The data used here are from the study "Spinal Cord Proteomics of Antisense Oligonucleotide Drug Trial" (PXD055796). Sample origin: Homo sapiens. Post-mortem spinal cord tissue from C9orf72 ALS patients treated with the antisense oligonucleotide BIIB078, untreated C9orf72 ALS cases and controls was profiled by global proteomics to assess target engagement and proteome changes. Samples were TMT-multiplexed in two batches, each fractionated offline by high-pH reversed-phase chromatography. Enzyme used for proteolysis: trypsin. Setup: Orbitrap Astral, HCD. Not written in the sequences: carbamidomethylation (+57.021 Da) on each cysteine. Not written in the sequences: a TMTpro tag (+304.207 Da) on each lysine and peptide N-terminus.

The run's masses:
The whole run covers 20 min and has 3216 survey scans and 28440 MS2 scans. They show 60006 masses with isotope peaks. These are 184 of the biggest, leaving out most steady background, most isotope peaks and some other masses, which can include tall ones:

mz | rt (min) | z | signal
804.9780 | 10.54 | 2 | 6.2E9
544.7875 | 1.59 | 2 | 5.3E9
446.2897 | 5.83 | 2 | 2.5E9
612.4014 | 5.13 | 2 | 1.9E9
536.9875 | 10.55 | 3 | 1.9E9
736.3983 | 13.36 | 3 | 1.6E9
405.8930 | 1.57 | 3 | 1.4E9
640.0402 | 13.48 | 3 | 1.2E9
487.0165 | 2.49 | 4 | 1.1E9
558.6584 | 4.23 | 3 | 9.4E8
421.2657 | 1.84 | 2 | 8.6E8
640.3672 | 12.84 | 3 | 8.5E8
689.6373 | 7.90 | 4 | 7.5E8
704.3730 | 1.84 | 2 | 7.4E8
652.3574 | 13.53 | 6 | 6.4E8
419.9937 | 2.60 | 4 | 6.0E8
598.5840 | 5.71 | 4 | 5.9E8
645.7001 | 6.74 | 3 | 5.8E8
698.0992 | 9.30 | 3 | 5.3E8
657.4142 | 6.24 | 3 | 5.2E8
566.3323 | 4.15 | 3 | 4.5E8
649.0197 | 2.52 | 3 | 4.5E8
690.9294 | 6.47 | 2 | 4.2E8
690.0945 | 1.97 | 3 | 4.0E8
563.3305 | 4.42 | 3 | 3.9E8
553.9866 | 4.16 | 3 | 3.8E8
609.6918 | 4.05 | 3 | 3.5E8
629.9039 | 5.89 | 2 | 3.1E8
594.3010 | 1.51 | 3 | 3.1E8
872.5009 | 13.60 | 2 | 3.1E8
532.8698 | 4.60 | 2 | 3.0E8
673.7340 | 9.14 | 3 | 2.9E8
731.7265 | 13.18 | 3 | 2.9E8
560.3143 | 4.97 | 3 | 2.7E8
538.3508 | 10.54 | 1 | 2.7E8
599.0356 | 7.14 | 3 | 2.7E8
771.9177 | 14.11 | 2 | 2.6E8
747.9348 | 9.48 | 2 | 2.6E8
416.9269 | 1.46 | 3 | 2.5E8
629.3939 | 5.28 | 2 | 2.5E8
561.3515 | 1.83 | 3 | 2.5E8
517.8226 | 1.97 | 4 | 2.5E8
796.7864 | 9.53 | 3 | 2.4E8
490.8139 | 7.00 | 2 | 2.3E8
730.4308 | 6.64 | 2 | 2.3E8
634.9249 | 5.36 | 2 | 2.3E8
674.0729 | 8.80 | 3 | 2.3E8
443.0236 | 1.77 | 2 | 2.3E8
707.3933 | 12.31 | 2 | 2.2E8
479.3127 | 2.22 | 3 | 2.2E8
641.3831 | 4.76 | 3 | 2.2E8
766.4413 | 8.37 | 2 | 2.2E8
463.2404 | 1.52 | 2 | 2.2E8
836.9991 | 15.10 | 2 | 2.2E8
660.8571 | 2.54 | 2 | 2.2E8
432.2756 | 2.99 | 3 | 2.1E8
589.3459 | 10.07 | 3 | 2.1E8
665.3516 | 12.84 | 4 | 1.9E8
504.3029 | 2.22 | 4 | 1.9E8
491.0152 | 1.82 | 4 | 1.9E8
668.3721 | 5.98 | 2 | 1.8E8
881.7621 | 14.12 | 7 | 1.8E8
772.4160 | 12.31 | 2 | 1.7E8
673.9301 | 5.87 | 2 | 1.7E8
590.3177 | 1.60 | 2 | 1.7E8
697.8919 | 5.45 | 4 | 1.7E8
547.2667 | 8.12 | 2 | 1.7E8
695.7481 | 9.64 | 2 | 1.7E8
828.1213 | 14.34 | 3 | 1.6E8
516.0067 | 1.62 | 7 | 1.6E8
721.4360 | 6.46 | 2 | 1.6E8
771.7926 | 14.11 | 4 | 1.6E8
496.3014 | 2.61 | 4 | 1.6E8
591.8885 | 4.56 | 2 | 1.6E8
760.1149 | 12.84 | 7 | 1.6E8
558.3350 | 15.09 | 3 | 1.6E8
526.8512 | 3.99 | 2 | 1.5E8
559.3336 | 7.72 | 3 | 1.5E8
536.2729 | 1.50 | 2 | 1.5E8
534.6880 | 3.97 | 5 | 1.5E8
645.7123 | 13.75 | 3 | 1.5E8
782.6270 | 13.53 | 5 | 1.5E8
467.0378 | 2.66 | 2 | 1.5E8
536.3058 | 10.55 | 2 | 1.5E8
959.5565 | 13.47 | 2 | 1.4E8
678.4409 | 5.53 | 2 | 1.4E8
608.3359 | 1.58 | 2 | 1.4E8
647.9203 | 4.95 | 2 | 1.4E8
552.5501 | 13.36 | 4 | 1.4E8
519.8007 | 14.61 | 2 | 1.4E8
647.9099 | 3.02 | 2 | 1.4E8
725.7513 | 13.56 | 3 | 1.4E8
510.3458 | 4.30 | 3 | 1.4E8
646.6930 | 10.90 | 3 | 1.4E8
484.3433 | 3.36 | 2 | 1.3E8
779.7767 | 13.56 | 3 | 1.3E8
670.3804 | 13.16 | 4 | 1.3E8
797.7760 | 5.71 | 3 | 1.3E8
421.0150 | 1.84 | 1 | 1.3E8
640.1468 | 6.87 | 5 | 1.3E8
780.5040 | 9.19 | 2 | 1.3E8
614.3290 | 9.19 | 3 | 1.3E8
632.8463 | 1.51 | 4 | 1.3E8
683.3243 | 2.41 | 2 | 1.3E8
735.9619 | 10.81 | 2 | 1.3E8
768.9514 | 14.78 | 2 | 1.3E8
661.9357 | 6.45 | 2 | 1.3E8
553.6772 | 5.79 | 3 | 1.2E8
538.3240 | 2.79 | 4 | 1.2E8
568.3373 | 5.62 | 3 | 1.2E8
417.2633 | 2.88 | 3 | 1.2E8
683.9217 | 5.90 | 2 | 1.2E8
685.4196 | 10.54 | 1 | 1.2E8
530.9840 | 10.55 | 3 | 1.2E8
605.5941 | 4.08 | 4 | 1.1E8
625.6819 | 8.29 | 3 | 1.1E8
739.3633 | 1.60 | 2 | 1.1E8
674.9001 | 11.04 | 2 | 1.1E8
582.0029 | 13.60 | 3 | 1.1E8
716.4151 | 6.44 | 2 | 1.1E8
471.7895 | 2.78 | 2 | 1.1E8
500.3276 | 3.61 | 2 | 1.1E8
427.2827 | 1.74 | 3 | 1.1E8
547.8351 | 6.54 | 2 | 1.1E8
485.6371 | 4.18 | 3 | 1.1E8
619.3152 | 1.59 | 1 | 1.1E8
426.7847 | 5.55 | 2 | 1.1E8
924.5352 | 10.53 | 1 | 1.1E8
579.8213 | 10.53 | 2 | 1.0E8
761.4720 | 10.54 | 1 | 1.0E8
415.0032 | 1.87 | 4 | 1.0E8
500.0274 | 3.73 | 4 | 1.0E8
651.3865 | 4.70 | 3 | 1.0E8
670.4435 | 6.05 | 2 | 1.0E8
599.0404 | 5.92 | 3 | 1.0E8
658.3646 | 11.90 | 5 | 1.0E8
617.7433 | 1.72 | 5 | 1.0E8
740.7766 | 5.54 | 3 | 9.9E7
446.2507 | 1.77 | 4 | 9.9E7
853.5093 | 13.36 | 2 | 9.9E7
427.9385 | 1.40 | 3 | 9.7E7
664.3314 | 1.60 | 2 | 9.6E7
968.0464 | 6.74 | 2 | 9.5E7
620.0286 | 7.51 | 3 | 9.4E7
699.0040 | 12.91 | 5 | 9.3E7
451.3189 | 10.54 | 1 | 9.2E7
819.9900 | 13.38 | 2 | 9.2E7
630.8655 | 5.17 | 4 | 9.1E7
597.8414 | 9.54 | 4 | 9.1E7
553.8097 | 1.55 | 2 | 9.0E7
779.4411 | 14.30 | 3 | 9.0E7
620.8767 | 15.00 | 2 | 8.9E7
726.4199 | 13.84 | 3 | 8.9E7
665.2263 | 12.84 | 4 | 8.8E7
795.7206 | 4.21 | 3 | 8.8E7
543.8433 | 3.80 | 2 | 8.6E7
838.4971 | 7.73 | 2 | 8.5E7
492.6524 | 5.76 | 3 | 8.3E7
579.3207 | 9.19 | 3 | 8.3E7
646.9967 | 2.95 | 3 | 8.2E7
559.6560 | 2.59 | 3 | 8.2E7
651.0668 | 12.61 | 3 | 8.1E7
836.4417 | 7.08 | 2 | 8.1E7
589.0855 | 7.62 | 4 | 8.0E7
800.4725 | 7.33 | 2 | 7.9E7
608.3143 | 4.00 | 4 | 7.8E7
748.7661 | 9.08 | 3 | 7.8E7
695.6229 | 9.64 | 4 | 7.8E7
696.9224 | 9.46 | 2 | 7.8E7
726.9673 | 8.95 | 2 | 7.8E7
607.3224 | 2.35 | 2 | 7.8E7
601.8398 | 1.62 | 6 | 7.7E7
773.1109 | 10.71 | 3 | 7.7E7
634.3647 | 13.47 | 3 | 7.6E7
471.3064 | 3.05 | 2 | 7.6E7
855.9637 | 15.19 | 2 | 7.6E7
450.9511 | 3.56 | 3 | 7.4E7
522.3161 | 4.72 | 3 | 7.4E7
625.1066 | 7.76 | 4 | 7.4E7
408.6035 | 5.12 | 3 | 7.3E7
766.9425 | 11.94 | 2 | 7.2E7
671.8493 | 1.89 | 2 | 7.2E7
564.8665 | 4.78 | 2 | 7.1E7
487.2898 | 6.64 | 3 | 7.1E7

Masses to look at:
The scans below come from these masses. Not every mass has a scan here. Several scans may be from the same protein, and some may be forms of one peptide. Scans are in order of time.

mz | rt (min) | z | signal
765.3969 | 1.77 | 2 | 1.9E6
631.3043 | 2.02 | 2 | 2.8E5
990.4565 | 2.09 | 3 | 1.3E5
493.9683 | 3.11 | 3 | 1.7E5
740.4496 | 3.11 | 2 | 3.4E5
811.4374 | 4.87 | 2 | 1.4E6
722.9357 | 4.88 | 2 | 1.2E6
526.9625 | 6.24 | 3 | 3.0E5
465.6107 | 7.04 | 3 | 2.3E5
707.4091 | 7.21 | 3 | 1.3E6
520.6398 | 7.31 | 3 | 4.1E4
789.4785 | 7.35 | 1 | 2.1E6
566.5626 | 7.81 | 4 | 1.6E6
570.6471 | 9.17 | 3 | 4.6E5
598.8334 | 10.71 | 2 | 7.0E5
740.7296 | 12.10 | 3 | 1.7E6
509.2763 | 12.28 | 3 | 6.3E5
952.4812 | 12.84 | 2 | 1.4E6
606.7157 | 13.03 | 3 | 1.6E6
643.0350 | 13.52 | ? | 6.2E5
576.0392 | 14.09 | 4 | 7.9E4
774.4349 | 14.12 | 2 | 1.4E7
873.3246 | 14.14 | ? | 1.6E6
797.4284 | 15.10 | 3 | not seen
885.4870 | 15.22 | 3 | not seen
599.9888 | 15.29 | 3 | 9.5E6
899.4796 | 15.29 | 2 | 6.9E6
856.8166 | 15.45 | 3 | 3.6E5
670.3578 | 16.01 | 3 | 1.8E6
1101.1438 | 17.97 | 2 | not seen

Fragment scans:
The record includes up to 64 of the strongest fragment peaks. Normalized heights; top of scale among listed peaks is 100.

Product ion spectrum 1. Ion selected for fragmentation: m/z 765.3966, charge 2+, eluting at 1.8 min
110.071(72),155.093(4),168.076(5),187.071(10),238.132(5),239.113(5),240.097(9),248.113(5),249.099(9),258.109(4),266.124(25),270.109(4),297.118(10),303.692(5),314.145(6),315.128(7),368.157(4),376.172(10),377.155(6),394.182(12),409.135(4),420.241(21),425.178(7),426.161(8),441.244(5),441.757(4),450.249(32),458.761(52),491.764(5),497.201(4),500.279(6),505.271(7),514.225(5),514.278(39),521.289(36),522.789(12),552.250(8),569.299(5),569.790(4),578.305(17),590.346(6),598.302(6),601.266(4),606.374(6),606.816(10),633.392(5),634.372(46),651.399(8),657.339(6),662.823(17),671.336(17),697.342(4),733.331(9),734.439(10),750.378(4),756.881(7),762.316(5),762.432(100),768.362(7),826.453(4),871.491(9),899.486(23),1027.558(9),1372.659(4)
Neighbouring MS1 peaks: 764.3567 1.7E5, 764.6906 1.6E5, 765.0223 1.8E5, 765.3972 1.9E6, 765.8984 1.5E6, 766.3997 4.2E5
Peptide: DTIQHQQGEAV
ID confidence: 99%
Assigned peaks:
mz,ion
762.432,b4+
110.071,imm(H)
634.372,b3+
514.278,b6++
521.289,b2+
450.249,b5++
266.124,int(QH)
899.486,b5+
420.241,b1+
578.305,b7++
671.336,b9++
662.823,b9-NH3++
394.182,int(QHQ)
734.439,a4+
297.118,int(QGE-H2O)
376.172,y7-NH3++
187.071,int(GE)
606.816,b8++
1027.558,b6+
240.097,int(GEA-H2O)
871.491,a5+
768.362,y7+
315.128,int(QGE)
505.271,b6-H2O++
756.881,precursor-NH3++
598.302,b8-NH3++
314.145,int(QQG)
606.374,a3+
441.244,b5-H2O++
569.299,b7-H2O++
569.790,b7-NH3++
258.109,int(GEA)

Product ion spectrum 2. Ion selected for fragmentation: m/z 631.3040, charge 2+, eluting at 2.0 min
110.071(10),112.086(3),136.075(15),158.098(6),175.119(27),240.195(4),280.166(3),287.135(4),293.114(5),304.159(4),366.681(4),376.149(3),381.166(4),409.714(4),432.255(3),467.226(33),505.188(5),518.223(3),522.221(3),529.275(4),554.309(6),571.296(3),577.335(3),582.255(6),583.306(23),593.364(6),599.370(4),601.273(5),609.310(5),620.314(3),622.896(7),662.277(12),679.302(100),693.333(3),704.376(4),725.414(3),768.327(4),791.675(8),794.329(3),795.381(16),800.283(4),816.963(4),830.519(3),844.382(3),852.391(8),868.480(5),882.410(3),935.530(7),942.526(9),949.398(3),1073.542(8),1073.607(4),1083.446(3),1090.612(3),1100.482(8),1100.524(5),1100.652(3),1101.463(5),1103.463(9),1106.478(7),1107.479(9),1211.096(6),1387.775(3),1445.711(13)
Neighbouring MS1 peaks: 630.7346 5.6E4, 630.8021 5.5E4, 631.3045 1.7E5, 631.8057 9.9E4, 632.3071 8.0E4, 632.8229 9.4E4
Peptide: YDPDYER
ID confidence: 99%
Assigned peaks:
mz,ion
679.302,y5+
467.226,y3+
175.119,y1+
583.306,b2+
795.381,b4+
136.075,imm(Y)
662.277,y5-NH3+
582.255,y4+
505.188,int(PDYE)
293.114,int(YE)
304.159,y2+
287.135,y2-NH3+
376.149,int(PDY)
794.329,y6+
112.086,imm(R-NH3)

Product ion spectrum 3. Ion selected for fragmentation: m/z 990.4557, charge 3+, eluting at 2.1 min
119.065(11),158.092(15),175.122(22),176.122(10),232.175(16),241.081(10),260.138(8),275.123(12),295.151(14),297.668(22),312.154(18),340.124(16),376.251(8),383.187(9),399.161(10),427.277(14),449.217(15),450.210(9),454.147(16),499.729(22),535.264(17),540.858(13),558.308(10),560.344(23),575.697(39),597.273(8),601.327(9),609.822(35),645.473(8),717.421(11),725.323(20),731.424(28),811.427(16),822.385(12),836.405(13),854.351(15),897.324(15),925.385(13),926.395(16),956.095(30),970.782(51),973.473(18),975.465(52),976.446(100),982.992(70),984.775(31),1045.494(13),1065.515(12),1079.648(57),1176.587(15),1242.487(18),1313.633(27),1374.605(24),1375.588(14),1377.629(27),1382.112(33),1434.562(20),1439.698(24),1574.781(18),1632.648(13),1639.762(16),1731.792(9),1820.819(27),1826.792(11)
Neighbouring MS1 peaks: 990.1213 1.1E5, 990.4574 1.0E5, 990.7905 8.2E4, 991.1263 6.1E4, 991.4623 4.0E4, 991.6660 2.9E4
Peptide: APSRPYQ(+0.98)DTRGSYGSDAEEEEYR via the M+1 peak
ID confidence: 40%
Runners-up: anything else (confidence 60%)
Assigned peaks:
mz,ion
560.344,b3+
175.122,y1+
1434.562,y12+
725.323,y5+
926.395,y7+ 13C
811.427,b12++
854.351,y6+
449.217,y3-H2O+
158.092,y1-NH3+
925.385,y7+
376.251,b1+

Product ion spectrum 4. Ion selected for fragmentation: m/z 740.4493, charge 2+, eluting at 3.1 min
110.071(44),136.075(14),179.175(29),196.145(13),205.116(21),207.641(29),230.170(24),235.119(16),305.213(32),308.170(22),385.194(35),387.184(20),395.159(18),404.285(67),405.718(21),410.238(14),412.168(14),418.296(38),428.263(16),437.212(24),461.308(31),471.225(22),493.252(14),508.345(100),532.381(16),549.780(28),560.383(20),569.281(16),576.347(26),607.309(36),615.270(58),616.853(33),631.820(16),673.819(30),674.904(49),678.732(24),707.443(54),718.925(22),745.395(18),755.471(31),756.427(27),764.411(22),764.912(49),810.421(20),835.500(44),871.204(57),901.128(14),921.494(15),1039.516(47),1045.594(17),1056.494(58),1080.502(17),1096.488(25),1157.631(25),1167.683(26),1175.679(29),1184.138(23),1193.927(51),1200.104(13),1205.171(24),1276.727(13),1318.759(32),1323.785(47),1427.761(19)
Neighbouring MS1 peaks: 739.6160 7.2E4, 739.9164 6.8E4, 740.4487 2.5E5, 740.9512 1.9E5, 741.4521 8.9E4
Peptide: VGVFQHGK
ID confidence: 98%
Assigned peaks:
mz,ion
508.345,y2+
404.285,b1+
707.443,b4+
835.500,b5+
110.071,imm(H)
461.308,b2+
756.427,y4-NH3+
560.383,b3+
532.381,a3+

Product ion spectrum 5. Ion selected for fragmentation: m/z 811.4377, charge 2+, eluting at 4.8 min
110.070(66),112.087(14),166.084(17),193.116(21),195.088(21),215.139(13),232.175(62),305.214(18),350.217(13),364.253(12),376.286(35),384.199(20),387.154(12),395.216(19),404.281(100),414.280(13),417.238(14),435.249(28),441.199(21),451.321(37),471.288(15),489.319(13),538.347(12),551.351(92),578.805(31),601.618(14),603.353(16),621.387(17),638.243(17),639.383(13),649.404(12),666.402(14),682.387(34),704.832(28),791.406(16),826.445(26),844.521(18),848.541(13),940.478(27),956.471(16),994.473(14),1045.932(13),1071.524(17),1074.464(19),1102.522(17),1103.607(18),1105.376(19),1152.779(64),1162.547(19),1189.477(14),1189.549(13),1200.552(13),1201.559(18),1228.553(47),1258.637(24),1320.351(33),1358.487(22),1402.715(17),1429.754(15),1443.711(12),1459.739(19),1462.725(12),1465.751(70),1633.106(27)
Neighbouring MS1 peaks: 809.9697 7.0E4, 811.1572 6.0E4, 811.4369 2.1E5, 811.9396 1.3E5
Peptide: VFMNCQSK
ID confidence: 99%
Assigned peaks:
mz,ion
404.281,b1+
551.351,b2+
451.321,y1+
376.286,a1+
682.387,b3+
940.478,y5+
826.445,y4+
305.214,whole tag
1201.559,y7-NH3+
1071.524,y6+
956.471,b5+
666.402,y3+
538.347,y2+

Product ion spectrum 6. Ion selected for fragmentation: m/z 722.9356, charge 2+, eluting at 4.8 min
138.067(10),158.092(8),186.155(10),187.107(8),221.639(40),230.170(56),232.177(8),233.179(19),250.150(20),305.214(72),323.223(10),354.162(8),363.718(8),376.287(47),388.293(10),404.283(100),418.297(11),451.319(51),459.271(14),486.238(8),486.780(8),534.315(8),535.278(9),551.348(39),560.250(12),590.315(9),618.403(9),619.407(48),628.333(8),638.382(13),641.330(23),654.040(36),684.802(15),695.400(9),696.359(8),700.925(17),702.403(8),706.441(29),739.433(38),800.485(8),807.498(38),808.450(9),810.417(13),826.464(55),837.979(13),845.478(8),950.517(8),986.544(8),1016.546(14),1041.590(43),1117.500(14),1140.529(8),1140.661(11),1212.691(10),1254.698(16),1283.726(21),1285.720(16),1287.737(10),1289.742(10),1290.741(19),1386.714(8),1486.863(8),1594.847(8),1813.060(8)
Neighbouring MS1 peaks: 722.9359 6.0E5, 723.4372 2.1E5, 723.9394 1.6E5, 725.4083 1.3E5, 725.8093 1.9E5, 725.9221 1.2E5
Peptide: VFSTSPAK
ID confidence: 99%
Assigned peaks:
mz,ion
404.283,b1+
305.214,whole tag
826.464,b5+
451.319,y1+
619.407,y3+
376.287,a1+
1041.590,y7+
551.348,b2+
739.433,b4+
807.498,y5+
706.441,y4+
638.382,b3+
808.450,b5-H2O+

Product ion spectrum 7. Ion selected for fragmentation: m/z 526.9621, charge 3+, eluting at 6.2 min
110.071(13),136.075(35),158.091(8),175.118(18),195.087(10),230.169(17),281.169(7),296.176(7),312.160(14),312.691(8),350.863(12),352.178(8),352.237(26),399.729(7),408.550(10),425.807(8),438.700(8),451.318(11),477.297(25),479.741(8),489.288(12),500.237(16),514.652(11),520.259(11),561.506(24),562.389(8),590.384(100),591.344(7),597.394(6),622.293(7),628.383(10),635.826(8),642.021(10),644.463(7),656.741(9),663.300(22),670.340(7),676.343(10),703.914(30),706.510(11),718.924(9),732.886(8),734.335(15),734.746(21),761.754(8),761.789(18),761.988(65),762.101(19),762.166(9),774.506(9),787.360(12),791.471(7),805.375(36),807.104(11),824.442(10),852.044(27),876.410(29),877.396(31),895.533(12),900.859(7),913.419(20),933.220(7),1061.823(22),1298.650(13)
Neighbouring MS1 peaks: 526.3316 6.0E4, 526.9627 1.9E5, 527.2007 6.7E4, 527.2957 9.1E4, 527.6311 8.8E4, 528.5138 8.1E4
Peptide: TALIAAAYMGHR
ID confidence: 99%
Assigned peaks:
mz,ion
590.384,b3+
805.375,y7+
136.075,imm(Y)
876.410,y8+
477.297,b2+
663.300,y5+
175.118,y1+
500.237,y4+
734.335,y6+
110.071,imm(H)
774.506,b5+
158.091,y1-NH3+
562.389,a3+

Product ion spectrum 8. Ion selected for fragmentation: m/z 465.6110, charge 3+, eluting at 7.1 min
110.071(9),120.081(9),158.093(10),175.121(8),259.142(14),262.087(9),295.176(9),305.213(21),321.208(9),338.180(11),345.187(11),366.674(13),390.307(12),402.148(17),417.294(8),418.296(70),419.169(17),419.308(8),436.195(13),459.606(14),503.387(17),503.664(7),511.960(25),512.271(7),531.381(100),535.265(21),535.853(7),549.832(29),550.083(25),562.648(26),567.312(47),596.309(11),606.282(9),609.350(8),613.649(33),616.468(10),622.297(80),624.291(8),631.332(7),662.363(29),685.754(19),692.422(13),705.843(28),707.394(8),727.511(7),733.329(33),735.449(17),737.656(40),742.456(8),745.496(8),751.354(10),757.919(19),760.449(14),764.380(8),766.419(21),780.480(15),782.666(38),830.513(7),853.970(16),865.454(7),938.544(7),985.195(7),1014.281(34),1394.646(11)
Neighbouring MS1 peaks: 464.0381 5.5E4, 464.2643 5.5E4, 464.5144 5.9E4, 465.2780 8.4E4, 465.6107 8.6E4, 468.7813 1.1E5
Peptide: LILQSVCTR via the M+1 peak
ID confidence: 99%
Assigned peaks:
mz,ion
531.381,b2+
622.297,y5+
418.296,b1+
733.329,y6-NH3+
305.213,whole tag
535.265,y4+
419.169,y3-NH3+
503.387,a2+
459.606,precursor-NH3+++
259.142,y2-NH3+
366.674,y6-H2O++
436.195,y3+
390.307,a1+
616.468,a3+
158.093,y1-NH3+
175.121,y1+

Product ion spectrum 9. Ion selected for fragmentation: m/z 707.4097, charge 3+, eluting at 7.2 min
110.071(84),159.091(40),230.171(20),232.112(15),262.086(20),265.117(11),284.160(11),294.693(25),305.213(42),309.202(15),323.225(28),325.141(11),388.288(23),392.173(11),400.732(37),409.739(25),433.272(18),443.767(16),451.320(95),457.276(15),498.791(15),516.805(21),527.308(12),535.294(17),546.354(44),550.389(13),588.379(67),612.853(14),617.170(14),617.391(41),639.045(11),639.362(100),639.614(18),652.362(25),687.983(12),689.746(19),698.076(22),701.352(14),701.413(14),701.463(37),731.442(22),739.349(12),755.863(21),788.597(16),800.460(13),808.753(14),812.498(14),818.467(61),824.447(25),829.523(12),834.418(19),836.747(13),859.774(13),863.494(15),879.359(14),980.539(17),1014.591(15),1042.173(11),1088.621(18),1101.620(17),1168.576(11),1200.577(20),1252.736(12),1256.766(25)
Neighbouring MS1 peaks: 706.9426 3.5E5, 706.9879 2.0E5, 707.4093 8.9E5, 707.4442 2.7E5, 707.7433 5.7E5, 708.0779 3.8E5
Peptide: GAIANSLTCVQLHK
ID confidence: 99%
Assigned peaks:
mz,ion
451.320,y1+
110.071,imm(H)
588.379,y2+
818.467,b6+
546.354,b3+
305.213,whole tag
617.391,b4+
701.463,y3+
294.693,y2++
731.442,b5+
1088.621,y6+
433.272,b2+
1014.591,b8-H2O+
701.413,precursor-H2O+++
812.498,y4-NH3+
800.460,b6-H2O+
829.523,y4+

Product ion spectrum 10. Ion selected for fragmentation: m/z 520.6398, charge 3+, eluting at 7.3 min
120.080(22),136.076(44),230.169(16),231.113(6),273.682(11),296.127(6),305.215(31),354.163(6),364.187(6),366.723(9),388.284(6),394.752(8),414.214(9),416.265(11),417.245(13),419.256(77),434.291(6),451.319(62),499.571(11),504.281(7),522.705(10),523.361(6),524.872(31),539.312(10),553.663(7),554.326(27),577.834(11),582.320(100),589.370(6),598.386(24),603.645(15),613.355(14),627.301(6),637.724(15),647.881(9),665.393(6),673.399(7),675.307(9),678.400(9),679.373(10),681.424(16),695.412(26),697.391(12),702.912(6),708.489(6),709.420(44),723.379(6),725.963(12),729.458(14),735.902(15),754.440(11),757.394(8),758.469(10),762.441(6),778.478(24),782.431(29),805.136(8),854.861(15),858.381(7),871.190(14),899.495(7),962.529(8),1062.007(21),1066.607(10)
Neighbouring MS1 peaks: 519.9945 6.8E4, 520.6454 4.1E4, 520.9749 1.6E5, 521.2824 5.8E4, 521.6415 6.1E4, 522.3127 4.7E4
Peptide: NYLSPT(-18.01)FK
ID confidence: 90%
Assigned peaks:
mz,ion
582.320,b2+
419.256,b1+
451.319,y1+
136.076,imm(Y)
305.215,whole tag
782.431,b4+
554.326,a2+
695.412,b3+
598.386,y2+
778.478,y4+
120.080,imm(F)
681.424,y3+
754.440,a4+
962.529,b6+
434.291,y1-NH3+
231.113,int(T(-18.01)F)
364.187,int(YLS)

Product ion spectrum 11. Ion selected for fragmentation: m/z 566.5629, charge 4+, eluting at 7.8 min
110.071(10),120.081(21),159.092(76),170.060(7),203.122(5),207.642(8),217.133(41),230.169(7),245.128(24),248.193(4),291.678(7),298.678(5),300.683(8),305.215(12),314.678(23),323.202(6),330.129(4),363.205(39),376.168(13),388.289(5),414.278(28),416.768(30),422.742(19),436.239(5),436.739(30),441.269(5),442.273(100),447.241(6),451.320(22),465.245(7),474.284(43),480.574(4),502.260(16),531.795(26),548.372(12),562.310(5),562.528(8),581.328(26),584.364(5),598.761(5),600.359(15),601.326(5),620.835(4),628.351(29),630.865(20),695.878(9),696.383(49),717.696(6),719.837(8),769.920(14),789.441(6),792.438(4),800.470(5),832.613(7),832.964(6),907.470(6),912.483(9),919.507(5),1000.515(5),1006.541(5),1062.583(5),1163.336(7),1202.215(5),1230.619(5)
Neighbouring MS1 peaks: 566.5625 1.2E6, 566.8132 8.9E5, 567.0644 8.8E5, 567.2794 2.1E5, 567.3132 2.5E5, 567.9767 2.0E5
Peptide: HWPFMVVN(+0.98)DAGRPK
ID confidence: 99%
Assigned peaks:
mz,ion
442.273,b1+
159.092,imm(W)
696.383,y10++
474.284,y6++
217.133,int(PF-CO)
363.205,b3++
416.768,y5++
436.739,b4++
628.351,b2+
414.278,a1+
581.328,y8++
531.795,y7++
245.128,int(PF)
314.678,b2++
451.320,y1+
120.081,imm(F)
630.865,y9++
502.260,b5++
600.359,a2+
769.920,y11++
376.168,int(PFM)
305.215,whole tag
548.372,y2+
110.071,imm(H)
1062.583,y7+
562.310,precursor-NH3++++
601.326,b7++
330.129,int(VN(+0.98)D)

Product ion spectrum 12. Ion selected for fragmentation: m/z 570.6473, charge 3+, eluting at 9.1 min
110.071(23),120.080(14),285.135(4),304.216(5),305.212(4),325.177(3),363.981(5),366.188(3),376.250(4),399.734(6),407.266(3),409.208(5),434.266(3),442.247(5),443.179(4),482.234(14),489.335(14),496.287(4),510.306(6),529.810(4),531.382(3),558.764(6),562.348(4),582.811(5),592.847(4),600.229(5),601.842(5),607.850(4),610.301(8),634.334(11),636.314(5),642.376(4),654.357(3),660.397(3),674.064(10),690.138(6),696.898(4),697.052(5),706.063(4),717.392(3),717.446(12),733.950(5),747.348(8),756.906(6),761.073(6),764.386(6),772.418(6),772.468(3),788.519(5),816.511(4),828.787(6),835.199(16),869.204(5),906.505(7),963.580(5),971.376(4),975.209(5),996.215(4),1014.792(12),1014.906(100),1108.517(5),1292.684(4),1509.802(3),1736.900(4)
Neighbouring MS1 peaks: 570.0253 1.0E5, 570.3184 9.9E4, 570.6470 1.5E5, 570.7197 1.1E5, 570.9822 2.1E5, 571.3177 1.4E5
Peptide: ALIDVFHQYSGR
ID confidence: 99%
Assigned peaks:
mz,ion
110.071,imm(H)
489.335,b2+
120.080,imm(F)
482.234,y4+
717.446,b4+
610.301,y5+
747.348,y6+
1108.517,y9+
788.519,a5+
963.580,b6+
305.212,whole tag
376.250,b1+
816.511,b5+

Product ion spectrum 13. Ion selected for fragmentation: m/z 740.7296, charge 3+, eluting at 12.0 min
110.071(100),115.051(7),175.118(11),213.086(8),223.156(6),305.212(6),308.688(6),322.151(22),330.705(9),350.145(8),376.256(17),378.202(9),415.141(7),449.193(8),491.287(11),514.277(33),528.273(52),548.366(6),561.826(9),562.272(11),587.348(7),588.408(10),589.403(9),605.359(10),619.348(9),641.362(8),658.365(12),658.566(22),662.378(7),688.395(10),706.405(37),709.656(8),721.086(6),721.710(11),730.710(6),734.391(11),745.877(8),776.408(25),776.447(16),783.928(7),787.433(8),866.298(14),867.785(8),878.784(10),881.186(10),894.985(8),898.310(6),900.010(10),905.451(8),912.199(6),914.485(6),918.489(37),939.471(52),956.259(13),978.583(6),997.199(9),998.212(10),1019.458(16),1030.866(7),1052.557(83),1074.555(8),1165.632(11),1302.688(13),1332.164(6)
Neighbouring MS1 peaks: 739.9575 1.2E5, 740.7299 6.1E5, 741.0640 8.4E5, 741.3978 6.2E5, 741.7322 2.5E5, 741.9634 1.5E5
Peptide: AQTTPDHILYTLLNCR
ID confidence: 99%
Assigned peaks:
mz,ion
110.071,imm(H)
1052.557,y8+
939.471,y7+
528.273,b7++
918.489,b6+
706.405,b4+
776.408,y6+
376.256,b1+
1302.688,y10+
175.118,y1+
1165.632,y9+
562.272,y4+
491.287,int(ILYT)
605.359,b3+
688.395,b4-H2O+
378.202,int(LYT)
213.086,int(PD)
641.362,b9++
449.193,y3+
350.145,int(PDH)
587.348,b3-H2O+
305.212,whole tag

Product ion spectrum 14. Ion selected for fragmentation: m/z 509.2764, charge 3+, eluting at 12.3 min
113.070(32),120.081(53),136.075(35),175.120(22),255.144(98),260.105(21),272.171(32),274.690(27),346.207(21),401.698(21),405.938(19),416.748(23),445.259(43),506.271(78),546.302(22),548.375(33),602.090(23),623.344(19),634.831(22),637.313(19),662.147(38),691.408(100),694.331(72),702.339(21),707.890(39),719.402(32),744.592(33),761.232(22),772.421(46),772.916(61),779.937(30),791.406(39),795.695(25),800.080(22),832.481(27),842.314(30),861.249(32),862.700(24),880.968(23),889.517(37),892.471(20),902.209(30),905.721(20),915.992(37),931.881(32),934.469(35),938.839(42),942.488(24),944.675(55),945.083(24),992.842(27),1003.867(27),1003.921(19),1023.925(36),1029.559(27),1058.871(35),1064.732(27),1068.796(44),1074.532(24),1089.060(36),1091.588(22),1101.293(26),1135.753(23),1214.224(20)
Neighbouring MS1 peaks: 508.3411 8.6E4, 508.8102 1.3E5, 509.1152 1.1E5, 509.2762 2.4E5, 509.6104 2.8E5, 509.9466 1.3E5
Peptide: FD(-18.01)GILGMAYPR
ID confidence: 85%
Runners-up: anything else (confidence 15%)
Assigned peaks:
mz,ion
691.408,a4+
255.144,y2-NH3+
506.271,y4+
694.331,y6+
120.081,imm(F)
889.517,b6+
136.075,imm(Y)
719.402,b4+
272.171,y2+
832.481,b5+
1074.532,y10+
1091.588,b8+
175.120,y1+
260.105,int(GMA)
637.313,y5+

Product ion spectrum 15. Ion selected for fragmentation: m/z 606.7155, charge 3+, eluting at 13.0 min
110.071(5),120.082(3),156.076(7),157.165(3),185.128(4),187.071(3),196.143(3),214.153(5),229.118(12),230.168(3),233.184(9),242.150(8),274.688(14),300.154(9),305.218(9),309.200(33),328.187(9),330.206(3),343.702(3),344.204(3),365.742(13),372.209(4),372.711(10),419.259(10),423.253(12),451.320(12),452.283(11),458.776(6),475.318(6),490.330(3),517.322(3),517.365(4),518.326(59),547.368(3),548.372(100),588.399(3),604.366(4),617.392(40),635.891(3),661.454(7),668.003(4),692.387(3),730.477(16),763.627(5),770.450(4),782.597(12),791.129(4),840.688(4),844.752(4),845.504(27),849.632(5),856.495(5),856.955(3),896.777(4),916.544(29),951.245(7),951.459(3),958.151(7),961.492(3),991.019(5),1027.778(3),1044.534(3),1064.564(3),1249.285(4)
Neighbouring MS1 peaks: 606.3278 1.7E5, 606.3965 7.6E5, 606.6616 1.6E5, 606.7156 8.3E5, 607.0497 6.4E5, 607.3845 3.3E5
Peptide: NVVLDALQLPK
ID confidence: 99%
Assigned peaks:
mz,ion
548.372,y2+
518.326,b2+
617.392,b3+
916.544,b6+
845.504,b5+
730.477,b4+
274.688,y2++
451.320,y1+
229.118,int(LD)
452.283,int(LQLP)
419.259,b1+
328.187,int(VLD)
300.154,int(LDA)
242.150,int(LQ)
661.454,y3+
214.153,int(LQ-CO)
185.128,int(AL)
490.330,a2+
187.071,int(DA)

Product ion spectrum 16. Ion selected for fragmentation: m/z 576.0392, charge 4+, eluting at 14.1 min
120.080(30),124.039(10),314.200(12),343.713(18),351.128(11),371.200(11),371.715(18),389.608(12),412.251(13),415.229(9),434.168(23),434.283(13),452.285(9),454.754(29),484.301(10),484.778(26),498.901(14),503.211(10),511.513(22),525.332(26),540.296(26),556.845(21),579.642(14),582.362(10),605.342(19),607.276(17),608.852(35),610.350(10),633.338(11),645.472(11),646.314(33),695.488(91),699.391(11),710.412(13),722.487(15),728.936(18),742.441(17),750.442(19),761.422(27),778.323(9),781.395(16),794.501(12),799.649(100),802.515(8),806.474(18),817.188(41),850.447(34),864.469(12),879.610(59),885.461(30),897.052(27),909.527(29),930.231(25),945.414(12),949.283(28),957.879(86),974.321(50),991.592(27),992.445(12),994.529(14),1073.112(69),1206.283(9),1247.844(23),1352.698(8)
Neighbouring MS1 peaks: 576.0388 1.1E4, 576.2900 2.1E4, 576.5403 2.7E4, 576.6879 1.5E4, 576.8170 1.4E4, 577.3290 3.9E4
Peptide: FSAPVVPSSFNFGGPAPGM(+15.99)N via the M+1 peak
ID confidence: 30%
Runners-up: FSAPVVPSSFNFGGPAP(+15.99)GMN via the M+1 peak (confidence 15%); anything else (confidence 55%)
The doubt is over which residue is modified.
Assigned peaks (first sequence):
mz,ion
120.080,imm(F)
434.168,y4+
806.474,b5+
610.350,b3+
582.362,a3+
452.285,b1+

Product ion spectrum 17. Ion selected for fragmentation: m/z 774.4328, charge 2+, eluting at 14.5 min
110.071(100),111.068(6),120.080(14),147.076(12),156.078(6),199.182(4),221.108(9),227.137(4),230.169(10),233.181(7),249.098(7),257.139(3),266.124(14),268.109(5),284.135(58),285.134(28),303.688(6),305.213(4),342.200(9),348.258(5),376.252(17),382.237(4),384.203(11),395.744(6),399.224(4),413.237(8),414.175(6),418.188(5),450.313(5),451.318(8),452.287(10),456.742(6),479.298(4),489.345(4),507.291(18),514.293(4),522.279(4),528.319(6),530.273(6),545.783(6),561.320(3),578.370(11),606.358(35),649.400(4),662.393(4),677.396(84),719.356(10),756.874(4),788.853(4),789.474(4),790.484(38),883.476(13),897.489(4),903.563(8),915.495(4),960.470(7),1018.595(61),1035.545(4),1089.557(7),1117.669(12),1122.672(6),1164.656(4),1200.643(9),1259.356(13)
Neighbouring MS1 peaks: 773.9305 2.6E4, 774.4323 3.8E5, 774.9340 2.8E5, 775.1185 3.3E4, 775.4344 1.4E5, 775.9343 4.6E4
Peptide: AMVALIDVFHQ
ID confidence: 99%
Assigned peaks:
mz,ion
110.071,imm(H)
677.396,b4+
1018.595,b7+
284.135,y2+
790.484,b5+
606.358,b3+
285.134,int(FH)
507.291,b2+
376.252,b1+
266.124,y2-H2O+
120.080,imm(F)
1117.669,b8+
147.076,y1+
384.203,int(VFH)
578.370,a3+
342.200,int(LID)
903.563,b6+
413.237,int(ALID)
414.175,y3-NH3+
530.273,y4+
348.258,a1+
305.213,whole tag
479.298,a2+
649.400,a4+
257.139,int(FH-CO)

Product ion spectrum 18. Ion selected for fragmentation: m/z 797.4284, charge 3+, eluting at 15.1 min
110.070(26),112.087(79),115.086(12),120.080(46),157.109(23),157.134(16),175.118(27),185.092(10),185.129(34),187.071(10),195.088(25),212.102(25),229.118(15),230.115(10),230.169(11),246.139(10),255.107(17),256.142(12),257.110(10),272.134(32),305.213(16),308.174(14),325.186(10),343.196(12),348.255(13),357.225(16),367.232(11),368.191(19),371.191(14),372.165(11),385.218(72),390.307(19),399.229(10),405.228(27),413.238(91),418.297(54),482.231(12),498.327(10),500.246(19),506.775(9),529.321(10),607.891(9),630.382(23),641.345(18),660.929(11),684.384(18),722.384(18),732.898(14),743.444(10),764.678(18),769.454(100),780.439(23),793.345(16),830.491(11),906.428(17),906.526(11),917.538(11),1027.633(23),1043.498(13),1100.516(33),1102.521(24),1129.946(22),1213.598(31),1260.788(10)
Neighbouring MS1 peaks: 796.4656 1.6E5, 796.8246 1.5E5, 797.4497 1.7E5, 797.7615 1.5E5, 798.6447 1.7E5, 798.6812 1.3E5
Peptide: IPDISSFLLGHIEGSDMVR
ID confidence: 99%
Assigned peaks:
mz,ion
112.087,imm(R-NH3)
418.297,b1+
120.080,imm(F)
1100.516,y10+
1213.598,y11+
175.118,y1+
405.228,y3+
110.070,imm(H)
630.382,b3+
157.109,y1-H2O+
390.307,a1+
906.428,y8+
305.213,whole tag
793.345,y7+
308.174,int(LGH)
1043.498,y9+
917.538,b6+
830.491,b5+

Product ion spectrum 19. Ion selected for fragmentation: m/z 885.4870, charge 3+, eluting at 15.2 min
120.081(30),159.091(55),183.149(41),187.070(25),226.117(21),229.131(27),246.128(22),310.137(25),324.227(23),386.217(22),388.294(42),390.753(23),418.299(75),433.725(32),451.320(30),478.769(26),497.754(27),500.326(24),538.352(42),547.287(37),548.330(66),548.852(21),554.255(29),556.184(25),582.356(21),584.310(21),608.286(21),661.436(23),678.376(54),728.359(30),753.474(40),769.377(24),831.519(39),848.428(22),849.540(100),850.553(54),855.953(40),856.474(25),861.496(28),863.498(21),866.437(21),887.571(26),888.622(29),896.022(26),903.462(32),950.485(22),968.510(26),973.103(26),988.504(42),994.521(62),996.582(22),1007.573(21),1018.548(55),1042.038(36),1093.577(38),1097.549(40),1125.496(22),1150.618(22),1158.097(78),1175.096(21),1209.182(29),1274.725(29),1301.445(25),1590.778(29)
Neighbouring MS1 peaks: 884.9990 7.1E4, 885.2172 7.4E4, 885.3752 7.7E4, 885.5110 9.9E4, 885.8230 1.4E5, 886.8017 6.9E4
Peptide: LMEGMQVLEWNGIPLTSK
ID confidence: 90%
Assigned peaks:
mz,ion
849.540,y5+
418.299,b1+
994.521,b6+
159.091,imm(W)
678.376,b3+
538.352,y2+
831.519,y5-H2O+
1093.577,b7+
451.320,y1+
324.227,int(IPL)
848.428,b5-H2O+
866.437,b5+

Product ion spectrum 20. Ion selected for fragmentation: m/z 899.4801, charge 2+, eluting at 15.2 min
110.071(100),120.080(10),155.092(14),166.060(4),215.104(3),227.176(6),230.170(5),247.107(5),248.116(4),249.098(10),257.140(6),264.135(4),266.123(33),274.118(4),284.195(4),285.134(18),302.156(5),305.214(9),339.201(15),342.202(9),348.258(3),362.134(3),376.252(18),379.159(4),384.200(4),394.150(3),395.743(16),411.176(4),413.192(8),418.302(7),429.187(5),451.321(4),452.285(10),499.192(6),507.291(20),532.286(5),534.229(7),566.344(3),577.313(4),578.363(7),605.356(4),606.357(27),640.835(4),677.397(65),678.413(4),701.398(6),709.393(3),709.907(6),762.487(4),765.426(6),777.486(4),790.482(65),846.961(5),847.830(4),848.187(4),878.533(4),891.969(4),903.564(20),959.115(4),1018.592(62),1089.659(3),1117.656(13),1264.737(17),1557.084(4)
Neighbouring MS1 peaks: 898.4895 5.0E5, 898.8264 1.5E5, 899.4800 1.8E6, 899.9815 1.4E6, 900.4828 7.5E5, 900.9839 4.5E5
Compared with scan 17, this peptide measures about 250.09 Da heavier. Shared peaks include scan 17's b1+, b2+, b3+, b4+, b5+, b6+, b7+ and b8+. Moved by the same mass: that scan's y2+ to 534.229 (y4+ here).
Peptide: AMVALIDVFHQYS
ID confidence: 99%
Assigned peaks:
mz,ion
110.071,imm(H)
790.482,b5+
677.397,b4+
1018.592,b7+
266.123,int(HQ)
606.357,b3+
903.564,b6+
507.291,b2+
376.252,b1+
285.134,int(FH)
1264.737,b9+
1117.656,b8+
120.080,imm(F)
342.202,int(LID)
305.214,whole tag
413.192,int(FHQ)
534.229,y4+
578.363,a3+
701.398,b10++
765.426,b11++
227.176,int(LI)
257.140,int(FH-CO)
846.961,b12++
302.156,int(MVA)
429.187,int(HQY)
762.487,a5+
379.159,y3-H2O+
284.195,int(VAL)
384.200,int(VFH)
1089.659,a8+
348.258,a1+
215.104,int(DV)

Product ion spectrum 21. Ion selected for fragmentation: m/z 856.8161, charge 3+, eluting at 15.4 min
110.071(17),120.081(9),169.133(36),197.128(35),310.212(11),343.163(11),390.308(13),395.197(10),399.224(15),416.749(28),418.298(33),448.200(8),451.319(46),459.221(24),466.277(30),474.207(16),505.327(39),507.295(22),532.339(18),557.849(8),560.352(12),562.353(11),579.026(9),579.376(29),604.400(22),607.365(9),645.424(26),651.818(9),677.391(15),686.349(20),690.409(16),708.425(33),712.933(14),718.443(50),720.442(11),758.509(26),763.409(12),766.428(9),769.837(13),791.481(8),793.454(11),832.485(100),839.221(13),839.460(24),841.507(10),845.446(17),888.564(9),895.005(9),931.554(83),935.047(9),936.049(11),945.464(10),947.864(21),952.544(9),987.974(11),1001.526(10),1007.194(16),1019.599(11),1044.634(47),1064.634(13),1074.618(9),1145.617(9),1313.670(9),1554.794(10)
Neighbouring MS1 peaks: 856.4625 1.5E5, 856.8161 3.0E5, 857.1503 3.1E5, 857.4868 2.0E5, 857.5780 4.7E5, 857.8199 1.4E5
Peptide: ISVNNVLPVFDNLMQ(+0.98)QK
ID confidence: 98%
Assigned peaks:
mz,ion
832.485,b5+
931.554,b6+
718.443,b4+
1044.634,b7+
451.319,y1+
505.327,b2+
169.133,int(PV-CO)
197.128,int(PV)
708.425,y3+
418.298,b1+
579.376,y2+
459.221,int(PVFD)
839.460,y4+
604.400,b3+
686.349,int(PVFDNL)
690.409,y3-H2O+
390.308,a1+
562.353,y2-NH3+
343.163,int(DNL)
310.212,int(VLP)
952.544,y5+
120.081,imm(F)

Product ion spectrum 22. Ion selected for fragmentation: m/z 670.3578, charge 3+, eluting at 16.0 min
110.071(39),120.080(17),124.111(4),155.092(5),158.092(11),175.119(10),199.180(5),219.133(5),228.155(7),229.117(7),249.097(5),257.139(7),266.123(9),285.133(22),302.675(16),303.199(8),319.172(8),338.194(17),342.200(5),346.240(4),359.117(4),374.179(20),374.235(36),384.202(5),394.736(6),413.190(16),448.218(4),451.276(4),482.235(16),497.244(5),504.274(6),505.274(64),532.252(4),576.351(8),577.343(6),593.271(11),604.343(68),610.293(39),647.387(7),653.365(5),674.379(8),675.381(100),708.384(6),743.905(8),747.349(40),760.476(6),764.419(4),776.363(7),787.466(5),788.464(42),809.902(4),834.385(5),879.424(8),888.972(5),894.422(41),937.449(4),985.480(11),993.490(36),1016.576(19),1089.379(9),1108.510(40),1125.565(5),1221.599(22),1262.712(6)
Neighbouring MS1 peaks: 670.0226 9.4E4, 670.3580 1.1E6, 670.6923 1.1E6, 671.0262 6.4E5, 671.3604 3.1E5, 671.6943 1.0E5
Peptide: no peptide assigned

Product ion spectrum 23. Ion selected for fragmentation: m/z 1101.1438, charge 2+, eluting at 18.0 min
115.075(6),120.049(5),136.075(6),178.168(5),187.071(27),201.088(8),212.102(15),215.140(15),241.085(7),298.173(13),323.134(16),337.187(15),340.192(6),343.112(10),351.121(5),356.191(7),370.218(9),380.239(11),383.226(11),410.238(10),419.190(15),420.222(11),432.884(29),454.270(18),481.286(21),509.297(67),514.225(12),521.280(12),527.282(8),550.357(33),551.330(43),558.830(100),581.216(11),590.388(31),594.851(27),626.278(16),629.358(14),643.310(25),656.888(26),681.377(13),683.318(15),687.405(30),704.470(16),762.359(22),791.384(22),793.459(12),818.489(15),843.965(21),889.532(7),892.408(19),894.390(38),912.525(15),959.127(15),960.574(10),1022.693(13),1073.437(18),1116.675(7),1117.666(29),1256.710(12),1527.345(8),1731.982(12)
Peptide: no confident match

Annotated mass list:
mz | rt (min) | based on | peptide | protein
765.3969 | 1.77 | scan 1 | DTIQHQQGEAV | TJP2
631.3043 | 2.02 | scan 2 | YDPDYER | TJP2
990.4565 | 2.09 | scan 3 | APSRPYQ(+0.98)DTRGSYGSDAEEEEYR via the M+1 peak (only a guess) | TJP2, if the peptide is right
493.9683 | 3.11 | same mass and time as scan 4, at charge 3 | VGVFQHGK | HSPA8 (or a close relative)
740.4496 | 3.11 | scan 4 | VGVFQHGK | HSPA8 (or a close relative)
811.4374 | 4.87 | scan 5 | VFMNCQSK | UGGT1
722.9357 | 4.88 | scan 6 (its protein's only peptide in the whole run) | VFSTSPAK | CIB1 (rests on one peptide)
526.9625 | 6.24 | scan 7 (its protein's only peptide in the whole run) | TALIAAAYMGHR | ANKRD50 (rests on one peptide)
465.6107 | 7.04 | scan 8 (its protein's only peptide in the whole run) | LILQSVCTR via the M+1 peak | ITGB8 (rests on one peptide)
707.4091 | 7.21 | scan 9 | GAIANSLTCVQLHK | DIP2C
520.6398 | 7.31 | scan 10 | NYLSPT(-18.01)FK | UGGT1 (or a close relative)
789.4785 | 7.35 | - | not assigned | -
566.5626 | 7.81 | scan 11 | HWPFMVVN(+0.98)DAGRPK | HSPA8
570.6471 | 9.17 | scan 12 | ALIDVFHQYSGR | S100B
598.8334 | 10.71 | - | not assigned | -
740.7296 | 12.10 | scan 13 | AQTTPDHILYTLLNCR | DIP2C
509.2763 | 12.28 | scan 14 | FD(-18.01)GILGMAYPR | CTSD
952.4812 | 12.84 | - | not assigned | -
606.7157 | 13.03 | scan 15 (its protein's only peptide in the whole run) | NVVLDALQLPK | FBXL18 (rests on one peptide)
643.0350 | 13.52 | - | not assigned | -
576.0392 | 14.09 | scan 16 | FSAPVVPSSFNFGGPAPGM(+15.99)N via the M+1 peak (only a guess) | IPO7, if the peptide is right
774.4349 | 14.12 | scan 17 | AMVALIDVFHQ | S100B
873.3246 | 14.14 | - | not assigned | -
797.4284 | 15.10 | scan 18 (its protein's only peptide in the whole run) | IPDISSFLLGHIEGSDMVR | POMK (rests on one peptide)
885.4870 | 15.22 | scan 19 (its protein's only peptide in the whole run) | LMEGMQVLEWNGIPLTSK | PCLO (rests on one peptide)
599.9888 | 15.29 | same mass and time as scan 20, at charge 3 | AMVALIDVFHQYS | S100B
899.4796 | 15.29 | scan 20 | AMVALIDVFHQYS | S100B
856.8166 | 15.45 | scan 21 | ISVNNVLPVFDNLMQ(+0.98)QK | CTSD
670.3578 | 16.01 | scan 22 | not assigned | -
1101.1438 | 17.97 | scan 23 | not assigned | -

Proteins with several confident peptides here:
- Scans 1 and 2: 2 peptides of Tight junction protein 2 (TJP2, Q9UDY2). These scans cover residues 257-263 and 873-883 of its 1190 residues. Scan 3 may belong here too.
- Scans 4 and 11: 2 peptides of Heat shock cognate 71 kDa protein (HSPA8, P11142). These scans cover residues 18-25 and 89-102 of its 646 residues. 1 of the peptides could also come from a close relative.
- Scans 5 and 10: 2 peptides of UDP-glucose:glycoprotein glucosyltransferase 1 (UGGT1, Q9NYU2). These scans cover residues 1020-1027 and 1293-1300 of its 1555 residues. 1 of the peptides could also come from a close relative.
- Scans 9 and 13: 2 peptides of Disco-interacting protein 2 homolog C (DIP2C, Q9Y2E4). These scans cover residues 980-1009 of its 1556 residues.
- Scans 12, 17 and 20: 3 peptides of Protein S100-B (S100B, P04271). These scans cover residues 7-21 of its 92 residues.
- Scans 14 and 21: 2 peptides of Cathepsin D (CTSD, P07339). These scans cover residues 195-222 of its 412 residues.